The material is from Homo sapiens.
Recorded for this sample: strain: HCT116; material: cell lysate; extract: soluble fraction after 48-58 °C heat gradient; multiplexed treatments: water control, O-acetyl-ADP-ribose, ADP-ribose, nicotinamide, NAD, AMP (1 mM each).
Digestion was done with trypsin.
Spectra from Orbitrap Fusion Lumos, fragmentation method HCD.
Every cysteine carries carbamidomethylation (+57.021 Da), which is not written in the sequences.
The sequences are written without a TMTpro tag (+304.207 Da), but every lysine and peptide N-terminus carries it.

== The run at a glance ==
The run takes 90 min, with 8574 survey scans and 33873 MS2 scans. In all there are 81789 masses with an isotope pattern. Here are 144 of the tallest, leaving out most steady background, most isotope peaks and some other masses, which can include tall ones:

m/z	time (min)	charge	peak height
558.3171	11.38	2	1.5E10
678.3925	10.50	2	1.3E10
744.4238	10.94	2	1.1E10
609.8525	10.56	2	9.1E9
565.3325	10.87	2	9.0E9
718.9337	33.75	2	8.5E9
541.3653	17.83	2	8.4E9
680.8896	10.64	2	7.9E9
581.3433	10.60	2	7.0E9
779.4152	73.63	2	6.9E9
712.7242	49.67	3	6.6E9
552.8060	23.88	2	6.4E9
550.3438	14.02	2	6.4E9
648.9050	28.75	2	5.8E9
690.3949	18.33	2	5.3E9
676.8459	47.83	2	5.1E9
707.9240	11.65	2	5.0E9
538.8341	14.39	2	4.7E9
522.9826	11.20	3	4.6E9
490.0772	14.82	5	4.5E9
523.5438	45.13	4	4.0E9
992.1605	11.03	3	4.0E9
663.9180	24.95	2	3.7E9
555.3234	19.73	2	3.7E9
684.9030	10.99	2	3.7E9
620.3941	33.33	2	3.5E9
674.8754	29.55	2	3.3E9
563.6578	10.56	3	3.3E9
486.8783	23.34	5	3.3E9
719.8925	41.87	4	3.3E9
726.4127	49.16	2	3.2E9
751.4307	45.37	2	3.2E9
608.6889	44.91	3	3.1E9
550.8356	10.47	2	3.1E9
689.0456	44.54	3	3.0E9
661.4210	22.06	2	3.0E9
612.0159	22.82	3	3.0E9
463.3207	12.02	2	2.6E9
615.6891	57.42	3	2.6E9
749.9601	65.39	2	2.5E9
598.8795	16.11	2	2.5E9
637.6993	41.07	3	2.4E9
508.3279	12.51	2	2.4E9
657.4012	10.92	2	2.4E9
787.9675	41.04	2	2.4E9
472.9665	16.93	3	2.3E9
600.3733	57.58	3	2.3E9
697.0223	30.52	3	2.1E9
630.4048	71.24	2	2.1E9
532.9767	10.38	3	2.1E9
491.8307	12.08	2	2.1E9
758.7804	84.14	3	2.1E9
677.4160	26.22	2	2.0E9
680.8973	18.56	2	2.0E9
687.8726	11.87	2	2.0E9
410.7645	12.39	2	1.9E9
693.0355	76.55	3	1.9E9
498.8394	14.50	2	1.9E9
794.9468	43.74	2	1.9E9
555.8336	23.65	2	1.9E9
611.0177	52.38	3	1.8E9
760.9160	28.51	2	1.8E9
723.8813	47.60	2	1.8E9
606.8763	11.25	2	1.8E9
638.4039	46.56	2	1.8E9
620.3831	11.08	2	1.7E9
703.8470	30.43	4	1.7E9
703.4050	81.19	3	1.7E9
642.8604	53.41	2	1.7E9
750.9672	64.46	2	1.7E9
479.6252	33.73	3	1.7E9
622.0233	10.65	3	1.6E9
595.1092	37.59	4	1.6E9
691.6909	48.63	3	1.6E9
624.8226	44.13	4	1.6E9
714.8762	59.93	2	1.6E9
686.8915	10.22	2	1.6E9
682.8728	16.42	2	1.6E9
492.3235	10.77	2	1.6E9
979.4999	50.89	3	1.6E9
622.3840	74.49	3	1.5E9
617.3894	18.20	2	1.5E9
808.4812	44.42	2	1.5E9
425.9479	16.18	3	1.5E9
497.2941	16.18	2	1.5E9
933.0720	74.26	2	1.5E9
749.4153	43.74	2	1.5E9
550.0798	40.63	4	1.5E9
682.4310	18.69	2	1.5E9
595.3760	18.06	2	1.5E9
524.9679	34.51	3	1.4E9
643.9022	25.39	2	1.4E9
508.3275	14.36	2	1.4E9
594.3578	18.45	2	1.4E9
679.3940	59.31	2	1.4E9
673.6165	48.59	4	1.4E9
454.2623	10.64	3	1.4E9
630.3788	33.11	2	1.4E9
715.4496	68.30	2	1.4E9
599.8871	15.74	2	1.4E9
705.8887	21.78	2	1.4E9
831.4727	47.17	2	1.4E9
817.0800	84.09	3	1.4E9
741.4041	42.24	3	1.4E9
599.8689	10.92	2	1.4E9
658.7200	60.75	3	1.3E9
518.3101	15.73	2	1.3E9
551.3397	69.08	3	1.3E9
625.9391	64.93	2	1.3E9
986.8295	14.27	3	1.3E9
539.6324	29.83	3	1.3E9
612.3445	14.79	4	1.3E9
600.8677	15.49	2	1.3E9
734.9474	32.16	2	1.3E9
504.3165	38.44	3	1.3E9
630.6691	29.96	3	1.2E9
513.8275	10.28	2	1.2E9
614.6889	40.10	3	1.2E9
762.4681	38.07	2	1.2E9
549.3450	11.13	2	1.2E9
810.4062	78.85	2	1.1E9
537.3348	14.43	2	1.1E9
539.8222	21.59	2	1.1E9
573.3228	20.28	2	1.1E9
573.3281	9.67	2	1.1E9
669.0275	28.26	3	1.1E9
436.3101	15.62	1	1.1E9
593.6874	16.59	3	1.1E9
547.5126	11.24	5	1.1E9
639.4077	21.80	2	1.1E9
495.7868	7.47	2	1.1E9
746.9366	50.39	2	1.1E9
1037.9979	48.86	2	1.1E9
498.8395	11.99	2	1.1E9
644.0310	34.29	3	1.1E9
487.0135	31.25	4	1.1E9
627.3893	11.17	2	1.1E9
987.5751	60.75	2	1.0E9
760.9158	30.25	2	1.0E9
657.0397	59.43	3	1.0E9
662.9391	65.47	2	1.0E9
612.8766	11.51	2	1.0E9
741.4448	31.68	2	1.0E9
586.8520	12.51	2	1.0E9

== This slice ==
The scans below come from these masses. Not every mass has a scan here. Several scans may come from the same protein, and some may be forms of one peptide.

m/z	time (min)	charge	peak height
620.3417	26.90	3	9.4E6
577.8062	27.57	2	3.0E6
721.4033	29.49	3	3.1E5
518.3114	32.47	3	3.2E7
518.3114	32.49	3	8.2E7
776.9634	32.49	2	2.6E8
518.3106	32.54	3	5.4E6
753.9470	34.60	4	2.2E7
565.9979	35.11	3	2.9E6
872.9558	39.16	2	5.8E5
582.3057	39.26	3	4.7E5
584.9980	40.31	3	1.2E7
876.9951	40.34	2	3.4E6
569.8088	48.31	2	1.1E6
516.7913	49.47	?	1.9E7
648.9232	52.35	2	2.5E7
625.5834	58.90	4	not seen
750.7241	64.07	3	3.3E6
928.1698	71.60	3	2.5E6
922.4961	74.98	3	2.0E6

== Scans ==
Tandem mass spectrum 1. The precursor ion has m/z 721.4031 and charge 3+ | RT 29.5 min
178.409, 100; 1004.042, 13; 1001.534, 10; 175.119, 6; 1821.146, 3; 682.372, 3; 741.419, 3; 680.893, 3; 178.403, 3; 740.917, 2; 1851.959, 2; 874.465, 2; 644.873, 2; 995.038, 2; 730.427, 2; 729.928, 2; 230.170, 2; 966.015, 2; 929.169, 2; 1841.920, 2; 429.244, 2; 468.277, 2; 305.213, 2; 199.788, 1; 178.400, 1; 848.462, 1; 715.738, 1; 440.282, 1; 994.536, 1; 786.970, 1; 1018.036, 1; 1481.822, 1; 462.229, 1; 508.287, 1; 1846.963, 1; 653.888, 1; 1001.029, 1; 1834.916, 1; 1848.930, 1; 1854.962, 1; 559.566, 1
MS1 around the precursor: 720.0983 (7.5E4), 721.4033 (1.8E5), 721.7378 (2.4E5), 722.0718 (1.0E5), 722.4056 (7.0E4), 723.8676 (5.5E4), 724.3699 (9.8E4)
Shortlist:
1) YVDSSKAVIETADR: 0.90
Source protein: Peptidyl-prolyl cis-trans isomerase D (PPID, Q08752)
Ion assignments: y1 175.119 | y4 462.229 | y8 874.465 | y9^2+ 653.888 | y11^2+ 740.917 | b1 468.277 | b3 682.372 | b6^2+ 644.873 | b8^2+ 729.928 | b13^2+ 994.536 | a1 440.282 | intact tag 305.213 | b8^2+ 13C 730.427 | y11^2+ 13C 741.419 | b13^2+ 13C 995.038

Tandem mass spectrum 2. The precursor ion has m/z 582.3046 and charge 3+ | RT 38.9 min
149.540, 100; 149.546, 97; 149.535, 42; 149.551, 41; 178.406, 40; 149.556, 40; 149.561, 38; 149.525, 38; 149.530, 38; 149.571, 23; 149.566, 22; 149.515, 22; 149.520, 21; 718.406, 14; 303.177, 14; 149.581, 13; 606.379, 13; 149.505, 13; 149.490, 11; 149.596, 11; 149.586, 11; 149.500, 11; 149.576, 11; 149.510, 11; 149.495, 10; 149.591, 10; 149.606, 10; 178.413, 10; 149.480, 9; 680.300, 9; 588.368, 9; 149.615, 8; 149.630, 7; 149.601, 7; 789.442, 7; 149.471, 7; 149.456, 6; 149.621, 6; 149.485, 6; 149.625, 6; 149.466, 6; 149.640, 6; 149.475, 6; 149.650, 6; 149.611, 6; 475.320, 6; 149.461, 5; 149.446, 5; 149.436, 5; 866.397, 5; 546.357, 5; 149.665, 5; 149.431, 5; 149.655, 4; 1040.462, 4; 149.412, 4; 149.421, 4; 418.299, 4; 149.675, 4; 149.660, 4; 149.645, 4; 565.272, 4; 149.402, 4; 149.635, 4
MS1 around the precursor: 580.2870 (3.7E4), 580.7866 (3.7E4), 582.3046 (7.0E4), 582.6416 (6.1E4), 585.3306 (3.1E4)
Shortlist:
1) LTSVSSSVDFDQR: 0.90
Source protein: Mechanosensitive cation channel TMEM63B (TMEM63B, Q5T3F8)
Ion assignments: y2 303.177 | y4 565.272 | y5 680.300 | y7 866.397 | y9 1040.462 | b1 418.299 | b3 606.379 | b3-H2O 588.368

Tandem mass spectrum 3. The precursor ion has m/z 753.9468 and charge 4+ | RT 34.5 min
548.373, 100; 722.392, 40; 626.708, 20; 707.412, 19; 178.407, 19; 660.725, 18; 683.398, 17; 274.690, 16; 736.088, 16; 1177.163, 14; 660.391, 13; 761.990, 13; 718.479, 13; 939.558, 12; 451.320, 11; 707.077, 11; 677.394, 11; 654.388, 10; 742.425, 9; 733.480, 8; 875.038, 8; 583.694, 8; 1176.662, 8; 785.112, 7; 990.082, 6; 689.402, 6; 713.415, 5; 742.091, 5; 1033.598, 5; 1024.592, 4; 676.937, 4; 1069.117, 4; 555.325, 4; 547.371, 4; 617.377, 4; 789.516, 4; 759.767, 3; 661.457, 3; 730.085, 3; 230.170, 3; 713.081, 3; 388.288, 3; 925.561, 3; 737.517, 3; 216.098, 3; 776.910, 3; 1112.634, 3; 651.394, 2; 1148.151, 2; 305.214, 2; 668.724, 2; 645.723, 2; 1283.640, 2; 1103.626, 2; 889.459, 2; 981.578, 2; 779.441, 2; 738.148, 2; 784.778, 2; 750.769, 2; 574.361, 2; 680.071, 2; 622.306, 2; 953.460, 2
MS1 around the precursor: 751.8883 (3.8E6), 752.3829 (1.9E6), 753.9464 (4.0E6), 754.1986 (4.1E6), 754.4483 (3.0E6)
Shortlist:
1) KPRPPPALGPEETSASAGLPK: 0.99
Source protein: Protein SET (SET, Q01105)
Ion assignments: y1 451.320 | y2 548.373 | y2^2+ 274.690 | y3 661.457 | y4 718.479 | y5 789.516 | b1 737.517 | b7^2+ 676.937 | b8^2+ 733.480 | b9^2+ 761.990 | b11^2+ 875.038 | b11^3+ 583.694 | b12^2+ 939.558 | b12^3+ 626.708 | b13^2+ 990.082 | b13^3+ 660.391 | b14^2+ 1033.598 | b14^3+ 689.402 | b15^2+ 1069.117 | b15^3+ 713.081 | b16^2+ 1112.634 | b16^3+ 742.091 | b17^2+ 1148.151 | b18^2+ 1176.662 | b18^3+ 784.778 | b13-NH3^2+ 981.578 | b14-H2O^2+ 1024.592 | b16-H2O^2+ 1103.626 | internal SAG 216.098 | intact tag 305.214 | b13^3+ 13C 660.725 | b15^3+ 13C 713.415 | b16^3+ 13C 742.425 | b18^2+ 13C 1177.163

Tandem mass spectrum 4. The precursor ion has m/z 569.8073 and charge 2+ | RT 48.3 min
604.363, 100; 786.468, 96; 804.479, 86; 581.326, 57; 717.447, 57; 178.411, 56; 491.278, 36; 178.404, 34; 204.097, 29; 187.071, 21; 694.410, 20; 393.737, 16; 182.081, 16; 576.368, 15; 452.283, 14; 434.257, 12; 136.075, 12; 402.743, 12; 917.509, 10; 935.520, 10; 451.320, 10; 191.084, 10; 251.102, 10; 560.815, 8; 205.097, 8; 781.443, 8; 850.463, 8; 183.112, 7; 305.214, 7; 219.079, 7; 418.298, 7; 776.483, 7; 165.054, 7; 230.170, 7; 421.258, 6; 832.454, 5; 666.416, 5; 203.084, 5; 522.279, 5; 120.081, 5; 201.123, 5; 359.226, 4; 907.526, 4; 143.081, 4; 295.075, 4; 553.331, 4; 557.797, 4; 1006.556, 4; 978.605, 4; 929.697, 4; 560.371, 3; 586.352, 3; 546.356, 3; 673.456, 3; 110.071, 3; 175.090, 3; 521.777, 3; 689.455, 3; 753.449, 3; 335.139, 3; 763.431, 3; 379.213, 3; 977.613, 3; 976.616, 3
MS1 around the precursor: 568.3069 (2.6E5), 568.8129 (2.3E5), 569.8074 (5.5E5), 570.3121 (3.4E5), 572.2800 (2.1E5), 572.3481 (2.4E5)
Shortlist:
1) EGLLSMAN: 0.99
Source protein: Peptidyl-prolyl cis-trans isomerase D (PPID, Q08752)
Ion assignments: y2 204.097 | y3 335.139 | b1 434.257 | b2 491.278 | b3 604.363 | b4 717.447 | b5 804.479 | b6 935.520 | b7 1006.556 | y2-NH3 187.071 | b3-H2O 586.352 | b5-H2O 786.468 | b6-H2O 917.509 | a3 576.368 | a4 689.455 | a5 776.483 | a6 907.526 | internal MA-CO 175.090 | internal LS-H2O 183.112 | internal SM-CO 191.084 | internal LS 201.123 | internal MA 203.084 | internal SM 219.079 | intact tag 305.214

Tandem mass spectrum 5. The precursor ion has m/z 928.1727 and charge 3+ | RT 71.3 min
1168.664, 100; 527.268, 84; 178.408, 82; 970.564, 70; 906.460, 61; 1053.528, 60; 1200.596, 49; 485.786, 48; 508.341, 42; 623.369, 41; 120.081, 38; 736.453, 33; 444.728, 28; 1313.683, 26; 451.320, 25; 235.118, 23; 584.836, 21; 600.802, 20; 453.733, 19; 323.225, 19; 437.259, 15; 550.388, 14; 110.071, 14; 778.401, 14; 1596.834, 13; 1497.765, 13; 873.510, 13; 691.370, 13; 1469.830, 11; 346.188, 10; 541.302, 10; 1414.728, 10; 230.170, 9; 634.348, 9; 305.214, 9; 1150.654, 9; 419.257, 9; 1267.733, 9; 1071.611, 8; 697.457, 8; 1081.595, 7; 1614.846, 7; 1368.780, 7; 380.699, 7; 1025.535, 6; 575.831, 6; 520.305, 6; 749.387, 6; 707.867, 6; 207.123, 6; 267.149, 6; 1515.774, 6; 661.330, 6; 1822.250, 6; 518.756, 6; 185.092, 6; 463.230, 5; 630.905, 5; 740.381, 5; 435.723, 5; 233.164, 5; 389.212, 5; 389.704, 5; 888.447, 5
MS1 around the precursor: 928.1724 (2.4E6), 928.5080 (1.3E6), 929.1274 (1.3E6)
Shortlist:
1) NTNGSQFFITTVPTPHLDGK: 0.99
Source protein: Peptidyl-prolyl cis-trans isomerase D (PPID, Q08752)
Ion assignments: y1 451.320 | y2 508.341 | y3 623.369 | y4 736.453 | y5 873.510 | y5^2+ 437.259 | y6 970.564 | y6^2+ 485.786 | y7 1071.611 | y8 1168.664 | y8^2+ 584.836 | y9 1267.733 | y10 1368.780 | y11 1469.830 | b1 419.257 | b2 520.305 | b3 634.348 | b4 691.370 | b5 778.401 | b6 906.460 | b7 1053.528 | b8 1200.596 | b9 1313.683 | b10 1414.728 | b11 1515.774 | b12 1614.846 | y8-H2O 1150.654 | y8-H2O^2+ 575.831 | b6-H2O 888.447 | b11-H2O 1497.765 | b12-H2O 1596.834 | a7 1025.535 | internal PH-CO 207.123 | internal PH 235.118 | internal PHLD 463.230 | internal PTPHLD 661.330 | imm. H 110.071 | imm. F 120.081 | intact tag 305.214

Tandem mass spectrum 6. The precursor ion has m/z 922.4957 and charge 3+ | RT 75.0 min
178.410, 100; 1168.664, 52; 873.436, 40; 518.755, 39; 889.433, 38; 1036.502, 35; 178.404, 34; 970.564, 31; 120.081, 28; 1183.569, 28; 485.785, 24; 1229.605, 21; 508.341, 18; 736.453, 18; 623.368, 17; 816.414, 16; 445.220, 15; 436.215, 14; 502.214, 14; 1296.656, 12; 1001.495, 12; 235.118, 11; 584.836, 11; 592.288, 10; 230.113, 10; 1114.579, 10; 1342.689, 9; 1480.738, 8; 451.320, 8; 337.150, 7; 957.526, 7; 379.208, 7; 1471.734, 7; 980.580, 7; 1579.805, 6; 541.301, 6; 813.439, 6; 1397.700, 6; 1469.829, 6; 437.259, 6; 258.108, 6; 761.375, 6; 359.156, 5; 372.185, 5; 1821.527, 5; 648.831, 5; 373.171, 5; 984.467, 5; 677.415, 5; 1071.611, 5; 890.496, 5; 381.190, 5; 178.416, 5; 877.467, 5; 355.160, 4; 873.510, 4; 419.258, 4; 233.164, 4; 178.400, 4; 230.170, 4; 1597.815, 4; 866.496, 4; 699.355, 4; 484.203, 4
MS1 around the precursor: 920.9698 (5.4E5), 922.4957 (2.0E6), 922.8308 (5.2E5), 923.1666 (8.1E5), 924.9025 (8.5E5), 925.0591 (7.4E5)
Against scan 5, this peptide measures about 17.03 Da lighter. Shared peaks include scan 5's y5, y5^2+, y6, y6^2+, y7, y8, y8^2+ and y11. Shifted by that mass: scan 5's b5 to 761.375, b6 to 889.433, b7 to 1036.502, b8 to 1183.569, b9 to 1296.656.
Shortlist:
1) NTN(-nh3)GSQFFITTVPTPHLDGK: 0.65
Source protein: Peptidyl-prolyl cis-trans isomerase D (PPID, Q08752), if the peptide is right
Ion assignments: y1 451.320 | y2 508.341 | y3 623.368 | y4 736.453 | y5 873.510 | y5^2+ 437.259 | y6 970.564 | y6^2+ 485.785 | y7 1071.611 | y8 1168.664 | y8^2+ 584.836 | y11 1469.829 | b1 419.258 | b5 761.375 | b6 889.433 | b7 1036.502 | b8 1183.569 | b9 1296.656 | b10 1397.700 | b12 1597.815 | y18-H2O^2+ 1114.579 | b11-H2O 1480.738 | b12-H2O 1579.805 | internal PH 235.118 | imm. F 120.081

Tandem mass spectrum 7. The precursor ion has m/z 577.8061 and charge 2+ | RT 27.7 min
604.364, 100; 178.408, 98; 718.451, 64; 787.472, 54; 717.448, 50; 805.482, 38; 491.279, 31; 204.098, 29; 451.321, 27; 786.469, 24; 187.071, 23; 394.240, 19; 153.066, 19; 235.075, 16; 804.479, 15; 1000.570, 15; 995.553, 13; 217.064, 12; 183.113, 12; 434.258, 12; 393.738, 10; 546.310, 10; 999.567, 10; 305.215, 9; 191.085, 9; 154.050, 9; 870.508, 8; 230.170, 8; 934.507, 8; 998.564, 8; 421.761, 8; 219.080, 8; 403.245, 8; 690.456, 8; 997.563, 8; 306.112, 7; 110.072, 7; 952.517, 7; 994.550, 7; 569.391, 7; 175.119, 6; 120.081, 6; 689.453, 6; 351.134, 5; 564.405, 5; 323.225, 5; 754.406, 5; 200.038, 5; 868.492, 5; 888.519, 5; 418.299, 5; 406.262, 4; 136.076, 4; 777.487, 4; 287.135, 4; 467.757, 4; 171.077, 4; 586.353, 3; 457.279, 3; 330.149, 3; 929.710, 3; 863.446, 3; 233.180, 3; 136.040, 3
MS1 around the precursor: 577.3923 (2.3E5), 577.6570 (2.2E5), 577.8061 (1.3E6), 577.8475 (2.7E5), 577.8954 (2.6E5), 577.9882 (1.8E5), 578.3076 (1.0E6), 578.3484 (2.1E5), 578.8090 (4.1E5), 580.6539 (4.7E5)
Against scan 4, this peptide measures about 16.00 Da heavier. Shared peaks include scan 4's b1, b2, b3, b4, b5 and y2. Shifted by that mass: that scan's y3 to 351.134.
Shortlist:
1) EGLLSM(ox)AN: 0.99
Source protein: Peptidyl-prolyl cis-trans isomerase D (PPID, Q08752)
Ion assignments: y2 204.098 | y3 351.134 | b1 434.258 | b2 491.279 | b3 604.364 | b4 717.448 | b5 804.479 | y2-NH3 187.071 | y3-CH4SO 287.135 | b3-H2O 586.353 | b5-H2O 786.469 | a1 406.262 | a4 689.453 | internal SM(ox)A 306.112 | intact tag 305.215

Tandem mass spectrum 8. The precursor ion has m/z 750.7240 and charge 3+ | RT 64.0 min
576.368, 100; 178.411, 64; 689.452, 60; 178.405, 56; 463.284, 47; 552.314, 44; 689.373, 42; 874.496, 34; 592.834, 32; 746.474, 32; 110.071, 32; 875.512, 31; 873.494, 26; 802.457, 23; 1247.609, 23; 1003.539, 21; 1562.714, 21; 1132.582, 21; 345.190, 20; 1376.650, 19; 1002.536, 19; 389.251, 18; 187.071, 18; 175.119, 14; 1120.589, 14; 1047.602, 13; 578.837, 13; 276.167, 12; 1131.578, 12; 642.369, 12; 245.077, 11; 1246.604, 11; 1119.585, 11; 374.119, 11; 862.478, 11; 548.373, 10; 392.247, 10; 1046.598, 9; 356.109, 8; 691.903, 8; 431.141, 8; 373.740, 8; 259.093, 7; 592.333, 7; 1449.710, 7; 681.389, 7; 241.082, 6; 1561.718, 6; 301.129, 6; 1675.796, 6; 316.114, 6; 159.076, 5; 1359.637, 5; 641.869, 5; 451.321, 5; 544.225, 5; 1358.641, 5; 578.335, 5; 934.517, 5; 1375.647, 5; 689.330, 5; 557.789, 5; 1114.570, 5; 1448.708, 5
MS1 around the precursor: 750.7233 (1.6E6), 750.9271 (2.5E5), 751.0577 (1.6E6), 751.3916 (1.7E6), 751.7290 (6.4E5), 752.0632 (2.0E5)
Shortlist:
1) SALLGEEDEEALHYLTR: 0.99
Source protein: Protein SET (SET, Q01105)
Ion assignments: y1 175.119 | y2 276.167 | y3 389.251 | y4 552.314 | y5 689.373 | y5^2+ 345.190 | y6 802.457 | y7 873.494 | y8 1002.536 | y9 1131.578 | y10 1246.604 | y11 1375.647 | y13 1561.718 | b1 392.247 | b2 463.284 | b3 576.368 | b4 689.452 | b5 746.474 | b6 875.512 | b8 1119.585 | b11 1448.708 | a3 548.373 | internal GE-CO 159.076 | internal GE 187.071 | internal EE-H2O 241.082 | internal ED 245.077 | internal EE 259.093 | internal HY 301.129 | internal GEE 316.114 | internal EED-H2O 356.109 | internal EED 374.119 | internal GEED 431.141 | imm. H 110.071 | y8 13C 1003.539 | b8 13C 1120.589 | b11 13C 1449.710

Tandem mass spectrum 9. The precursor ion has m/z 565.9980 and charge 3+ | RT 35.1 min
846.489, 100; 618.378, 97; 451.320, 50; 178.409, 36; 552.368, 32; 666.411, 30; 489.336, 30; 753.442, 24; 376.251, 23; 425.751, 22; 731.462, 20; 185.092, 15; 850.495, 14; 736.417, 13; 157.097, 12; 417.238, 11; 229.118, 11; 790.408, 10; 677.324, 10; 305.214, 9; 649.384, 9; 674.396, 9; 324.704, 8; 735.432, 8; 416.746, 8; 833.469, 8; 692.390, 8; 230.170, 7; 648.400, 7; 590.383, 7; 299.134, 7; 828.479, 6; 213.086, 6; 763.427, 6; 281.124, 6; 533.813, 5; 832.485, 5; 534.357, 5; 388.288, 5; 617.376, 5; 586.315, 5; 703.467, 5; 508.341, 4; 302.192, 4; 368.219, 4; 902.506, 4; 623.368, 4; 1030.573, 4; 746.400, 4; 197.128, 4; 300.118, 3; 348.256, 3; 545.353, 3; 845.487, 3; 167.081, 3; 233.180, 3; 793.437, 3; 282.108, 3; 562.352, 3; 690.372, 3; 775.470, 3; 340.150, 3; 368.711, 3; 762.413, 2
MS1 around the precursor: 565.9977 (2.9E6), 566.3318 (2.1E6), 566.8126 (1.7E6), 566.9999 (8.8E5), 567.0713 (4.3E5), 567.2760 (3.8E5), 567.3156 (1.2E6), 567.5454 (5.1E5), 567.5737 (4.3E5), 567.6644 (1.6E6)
Shortlist:
1) ALELDPSNTK: 0.99
Source protein: Peptidyl-prolyl cis-trans isomerase D (PPID, Q08752)
Ion assignments: y1 451.320 | y2 552.368 | y3 666.411 | y4 753.442 | y5 850.495 | y5^2+ 425.751 | b1 376.251 | b2 489.336 | b3 618.378 | b4 731.462 | b5 846.489 | b7 1030.573 | y2-H2O 534.357 | y3-H2O 648.400 | y3-NH3 649.384 | y3-H2O^2+ 324.704 | y4-H2O 735.432 | y4-NH3 736.417 | y4-H2O^2+ 368.219 | y4-NH3^2+ 368.711 | y5-H2O 832.485 | y5-NH3 833.469 | y5-H2O^2+ 416.746 | y5-NH3^2+ 417.238 | b5-H2O 828.479 | a1 348.256 | a3 590.383 | a4 703.467 | internal PS-CO 157.097 | internal PS-H2O 167.081 | internal PS 185.092 | internal DP 213.086 | internal LD 229.118 | internal PSN-H2O 281.124 | internal DPS-H2O 282.108 | internal PSN 299.134 | internal DPS 300.118 | intact tag 305.214

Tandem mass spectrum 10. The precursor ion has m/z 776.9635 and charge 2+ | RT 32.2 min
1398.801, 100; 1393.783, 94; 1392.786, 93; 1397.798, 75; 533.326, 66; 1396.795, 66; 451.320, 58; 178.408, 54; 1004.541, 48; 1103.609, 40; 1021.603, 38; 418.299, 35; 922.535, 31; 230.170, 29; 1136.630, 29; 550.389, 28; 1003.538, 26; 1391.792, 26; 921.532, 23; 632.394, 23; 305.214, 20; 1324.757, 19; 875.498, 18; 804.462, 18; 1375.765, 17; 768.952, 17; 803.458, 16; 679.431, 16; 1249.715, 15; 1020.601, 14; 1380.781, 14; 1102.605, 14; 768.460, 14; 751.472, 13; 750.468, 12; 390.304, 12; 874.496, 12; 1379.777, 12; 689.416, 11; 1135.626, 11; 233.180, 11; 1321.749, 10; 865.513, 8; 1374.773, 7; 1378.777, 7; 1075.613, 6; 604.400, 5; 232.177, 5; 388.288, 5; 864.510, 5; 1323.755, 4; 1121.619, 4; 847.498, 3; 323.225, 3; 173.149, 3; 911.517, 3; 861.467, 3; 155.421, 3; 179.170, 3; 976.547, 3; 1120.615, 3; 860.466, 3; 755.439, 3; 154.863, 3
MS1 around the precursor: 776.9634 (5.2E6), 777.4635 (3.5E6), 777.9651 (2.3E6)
Shortlist:
1) LDVGNAEVK: 0.99
Source protein: B-cell receptor-associated protein 31 (BCAP31, P51572)
Ion assignments: y1 451.320 | y2 550.389 | y3 679.431 | y4 750.468 | y5 864.510 | y6 921.532 | y7 1020.601 | y8 1135.626 | b1 418.299 | b2 533.326 | b3 632.394 | b4 689.416 | b5 803.458 | b6 874.496 | b7 1003.538 | b8 1102.605 | a1 390.304 | a3 604.400 | intact tag 305.214

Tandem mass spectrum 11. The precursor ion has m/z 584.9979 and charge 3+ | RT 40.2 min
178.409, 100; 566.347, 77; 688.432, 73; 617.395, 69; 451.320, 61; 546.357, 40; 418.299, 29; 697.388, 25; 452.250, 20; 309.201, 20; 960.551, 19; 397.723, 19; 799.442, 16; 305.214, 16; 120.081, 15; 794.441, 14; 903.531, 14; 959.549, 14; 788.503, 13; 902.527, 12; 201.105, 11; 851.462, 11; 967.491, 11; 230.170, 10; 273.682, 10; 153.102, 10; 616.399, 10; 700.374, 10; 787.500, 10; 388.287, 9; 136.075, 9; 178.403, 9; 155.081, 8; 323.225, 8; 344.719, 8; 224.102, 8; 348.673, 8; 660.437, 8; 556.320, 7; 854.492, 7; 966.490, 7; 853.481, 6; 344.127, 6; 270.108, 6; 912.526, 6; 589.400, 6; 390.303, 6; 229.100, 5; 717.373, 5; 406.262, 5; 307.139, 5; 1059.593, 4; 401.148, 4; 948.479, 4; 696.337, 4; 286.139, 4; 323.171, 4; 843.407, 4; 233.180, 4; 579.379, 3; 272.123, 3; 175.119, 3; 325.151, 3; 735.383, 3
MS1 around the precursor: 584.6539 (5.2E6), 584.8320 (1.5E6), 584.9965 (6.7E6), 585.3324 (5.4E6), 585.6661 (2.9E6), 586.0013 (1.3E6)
Shortlist:
1) LQAAVDGPMDK: 0.99
Source protein: B-cell receptor-associated protein 31 (BCAP31, P51572)
Ion assignments: y1 451.320 | y2 566.347 | y3 697.388 | y4 794.441 | y4^2+ 397.723 | y5 851.462 | y6 966.490 | b1 418.299 | b2 546.357 | b3 617.395 | b4 688.432 | b5 787.500 | b6 902.527 | b7 959.549 | y6-H2O 948.479 | a1 390.303 | a3 589.400 | a4 660.437 | internal GP 155.081 | internal PM-CO 201.105 | internal PM 229.100 | internal DGP 270.108 | internal VDG 272.123 | internal AVD 286.139 | internal PMD 344.127 | internal DGPM 401.148 | intact tag 305.214

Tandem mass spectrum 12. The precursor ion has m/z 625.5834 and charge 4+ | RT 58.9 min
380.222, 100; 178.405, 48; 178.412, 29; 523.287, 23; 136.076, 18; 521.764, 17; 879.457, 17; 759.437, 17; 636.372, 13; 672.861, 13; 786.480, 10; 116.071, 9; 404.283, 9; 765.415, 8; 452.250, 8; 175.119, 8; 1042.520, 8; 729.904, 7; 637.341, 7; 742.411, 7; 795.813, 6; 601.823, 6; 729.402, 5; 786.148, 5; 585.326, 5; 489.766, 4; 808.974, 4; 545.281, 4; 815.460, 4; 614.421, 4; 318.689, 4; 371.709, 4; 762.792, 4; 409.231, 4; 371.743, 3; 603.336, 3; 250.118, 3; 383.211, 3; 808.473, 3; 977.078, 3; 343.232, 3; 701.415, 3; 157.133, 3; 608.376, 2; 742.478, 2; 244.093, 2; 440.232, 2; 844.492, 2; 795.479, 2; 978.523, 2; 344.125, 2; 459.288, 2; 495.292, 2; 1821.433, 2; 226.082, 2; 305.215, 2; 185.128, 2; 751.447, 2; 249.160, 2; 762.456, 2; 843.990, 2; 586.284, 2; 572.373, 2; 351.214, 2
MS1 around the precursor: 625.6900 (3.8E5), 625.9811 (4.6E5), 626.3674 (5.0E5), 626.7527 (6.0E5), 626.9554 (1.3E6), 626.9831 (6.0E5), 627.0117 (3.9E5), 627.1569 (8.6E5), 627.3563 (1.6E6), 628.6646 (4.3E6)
Shortlist:
1) M(ox)ALENYLAALQSDPPRPHR: 0.99
Source protein: Amyloid beta precursor like protein 2 (APLP2, Q06481)
Ion assignments: y1 175.119 | y3 409.231 | y6 759.437 | y6^2+ 380.222 | y9^2+ 545.281 | y10^2+ 601.823 | y11^2+ 637.341 | y12^2+ 672.861 | y13^2+ 729.402 | b1 452.250 | b2 523.287 | b3 636.372 | b4 765.415 | b5 879.457 | b6 1042.520 | y6-NH3 742.411 | y6-NH3^2+ 371.709 | b2-CH4SO 459.288 | b3-CH4SO 572.373 | b4-CH4SO 701.415 | b5-CH4SO 815.460 | b6-CH4SO 978.523 | a2 495.292 | a3 608.376 | internal AL-CO 157.133 | internal AL 185.128 | internal EN-H2O 226.082 | internal EN 244.093 | internal PPR 351.214 | internal PPRPH 585.326 | imm. Y 136.076 | intact tag 305.215 | y13^2+ 13C 729.904

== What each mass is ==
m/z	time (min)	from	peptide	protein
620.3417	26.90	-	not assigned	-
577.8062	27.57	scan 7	EGLLSM(ox)AN	PPID
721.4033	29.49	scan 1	YVDSSKAVIETADR	PPID
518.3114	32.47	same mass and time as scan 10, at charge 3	LDVGNAEVK	BCAP31
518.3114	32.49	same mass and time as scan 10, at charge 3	LDVGNAEVK	BCAP31
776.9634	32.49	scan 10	LDVGNAEVK	BCAP31
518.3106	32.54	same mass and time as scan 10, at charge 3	LDVGNAEVK	BCAP31
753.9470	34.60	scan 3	KPRPPPALGPEETSASAGLPK	SET
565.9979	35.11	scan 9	ALELDPSNTK	PPID
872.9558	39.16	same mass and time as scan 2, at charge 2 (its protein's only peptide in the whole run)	LTSVSSSVDFDQR	TMEM63B (rests on one peptide)
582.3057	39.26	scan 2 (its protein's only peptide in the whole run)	LTSVSSSVDFDQR	TMEM63B (rests on one peptide)
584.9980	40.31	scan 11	LQAAVDGPMDK	BCAP31
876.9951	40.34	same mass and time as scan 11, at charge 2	LQAAVDGPMDK	BCAP31
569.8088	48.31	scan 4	EGLLSMAN	PPID
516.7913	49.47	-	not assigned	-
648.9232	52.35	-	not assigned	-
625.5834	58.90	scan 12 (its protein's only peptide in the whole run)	M(ox)ALENYLAALQSDPPRPHR	APLP2 (rests on one peptide)
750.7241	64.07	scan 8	SALLGEEDEEALHYLTR	SET
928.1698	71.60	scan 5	NTNGSQFFITTVPTPHLDGK	PPID
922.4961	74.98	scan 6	NTN(-nh3)GSQFFITTVPTPHLDGK (uncertain)	PPID, if the peptide is right

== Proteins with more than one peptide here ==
- Scans 1, 4, 5, 7 and 9: 4 peptides of Peptidyl-prolyl cis-trans isomerase D (PPID, Q08752). These scans cover residues 115-122, 126-145, 252-265 and 299-308 of its 370 residues. Scan 6 may belong here too.
- Scans 3 and 8: 2 peptides of Protein SET (SET, Q01105). These scans cover residues 15-35 and 106-122 of its 290 residues.
- Scans 10 and 11: 2 peptides of B-cell receptor-associated protein 31 (BCAP31, P51572). These scans cover residues 168-176 and 233-243 of its 246 residues.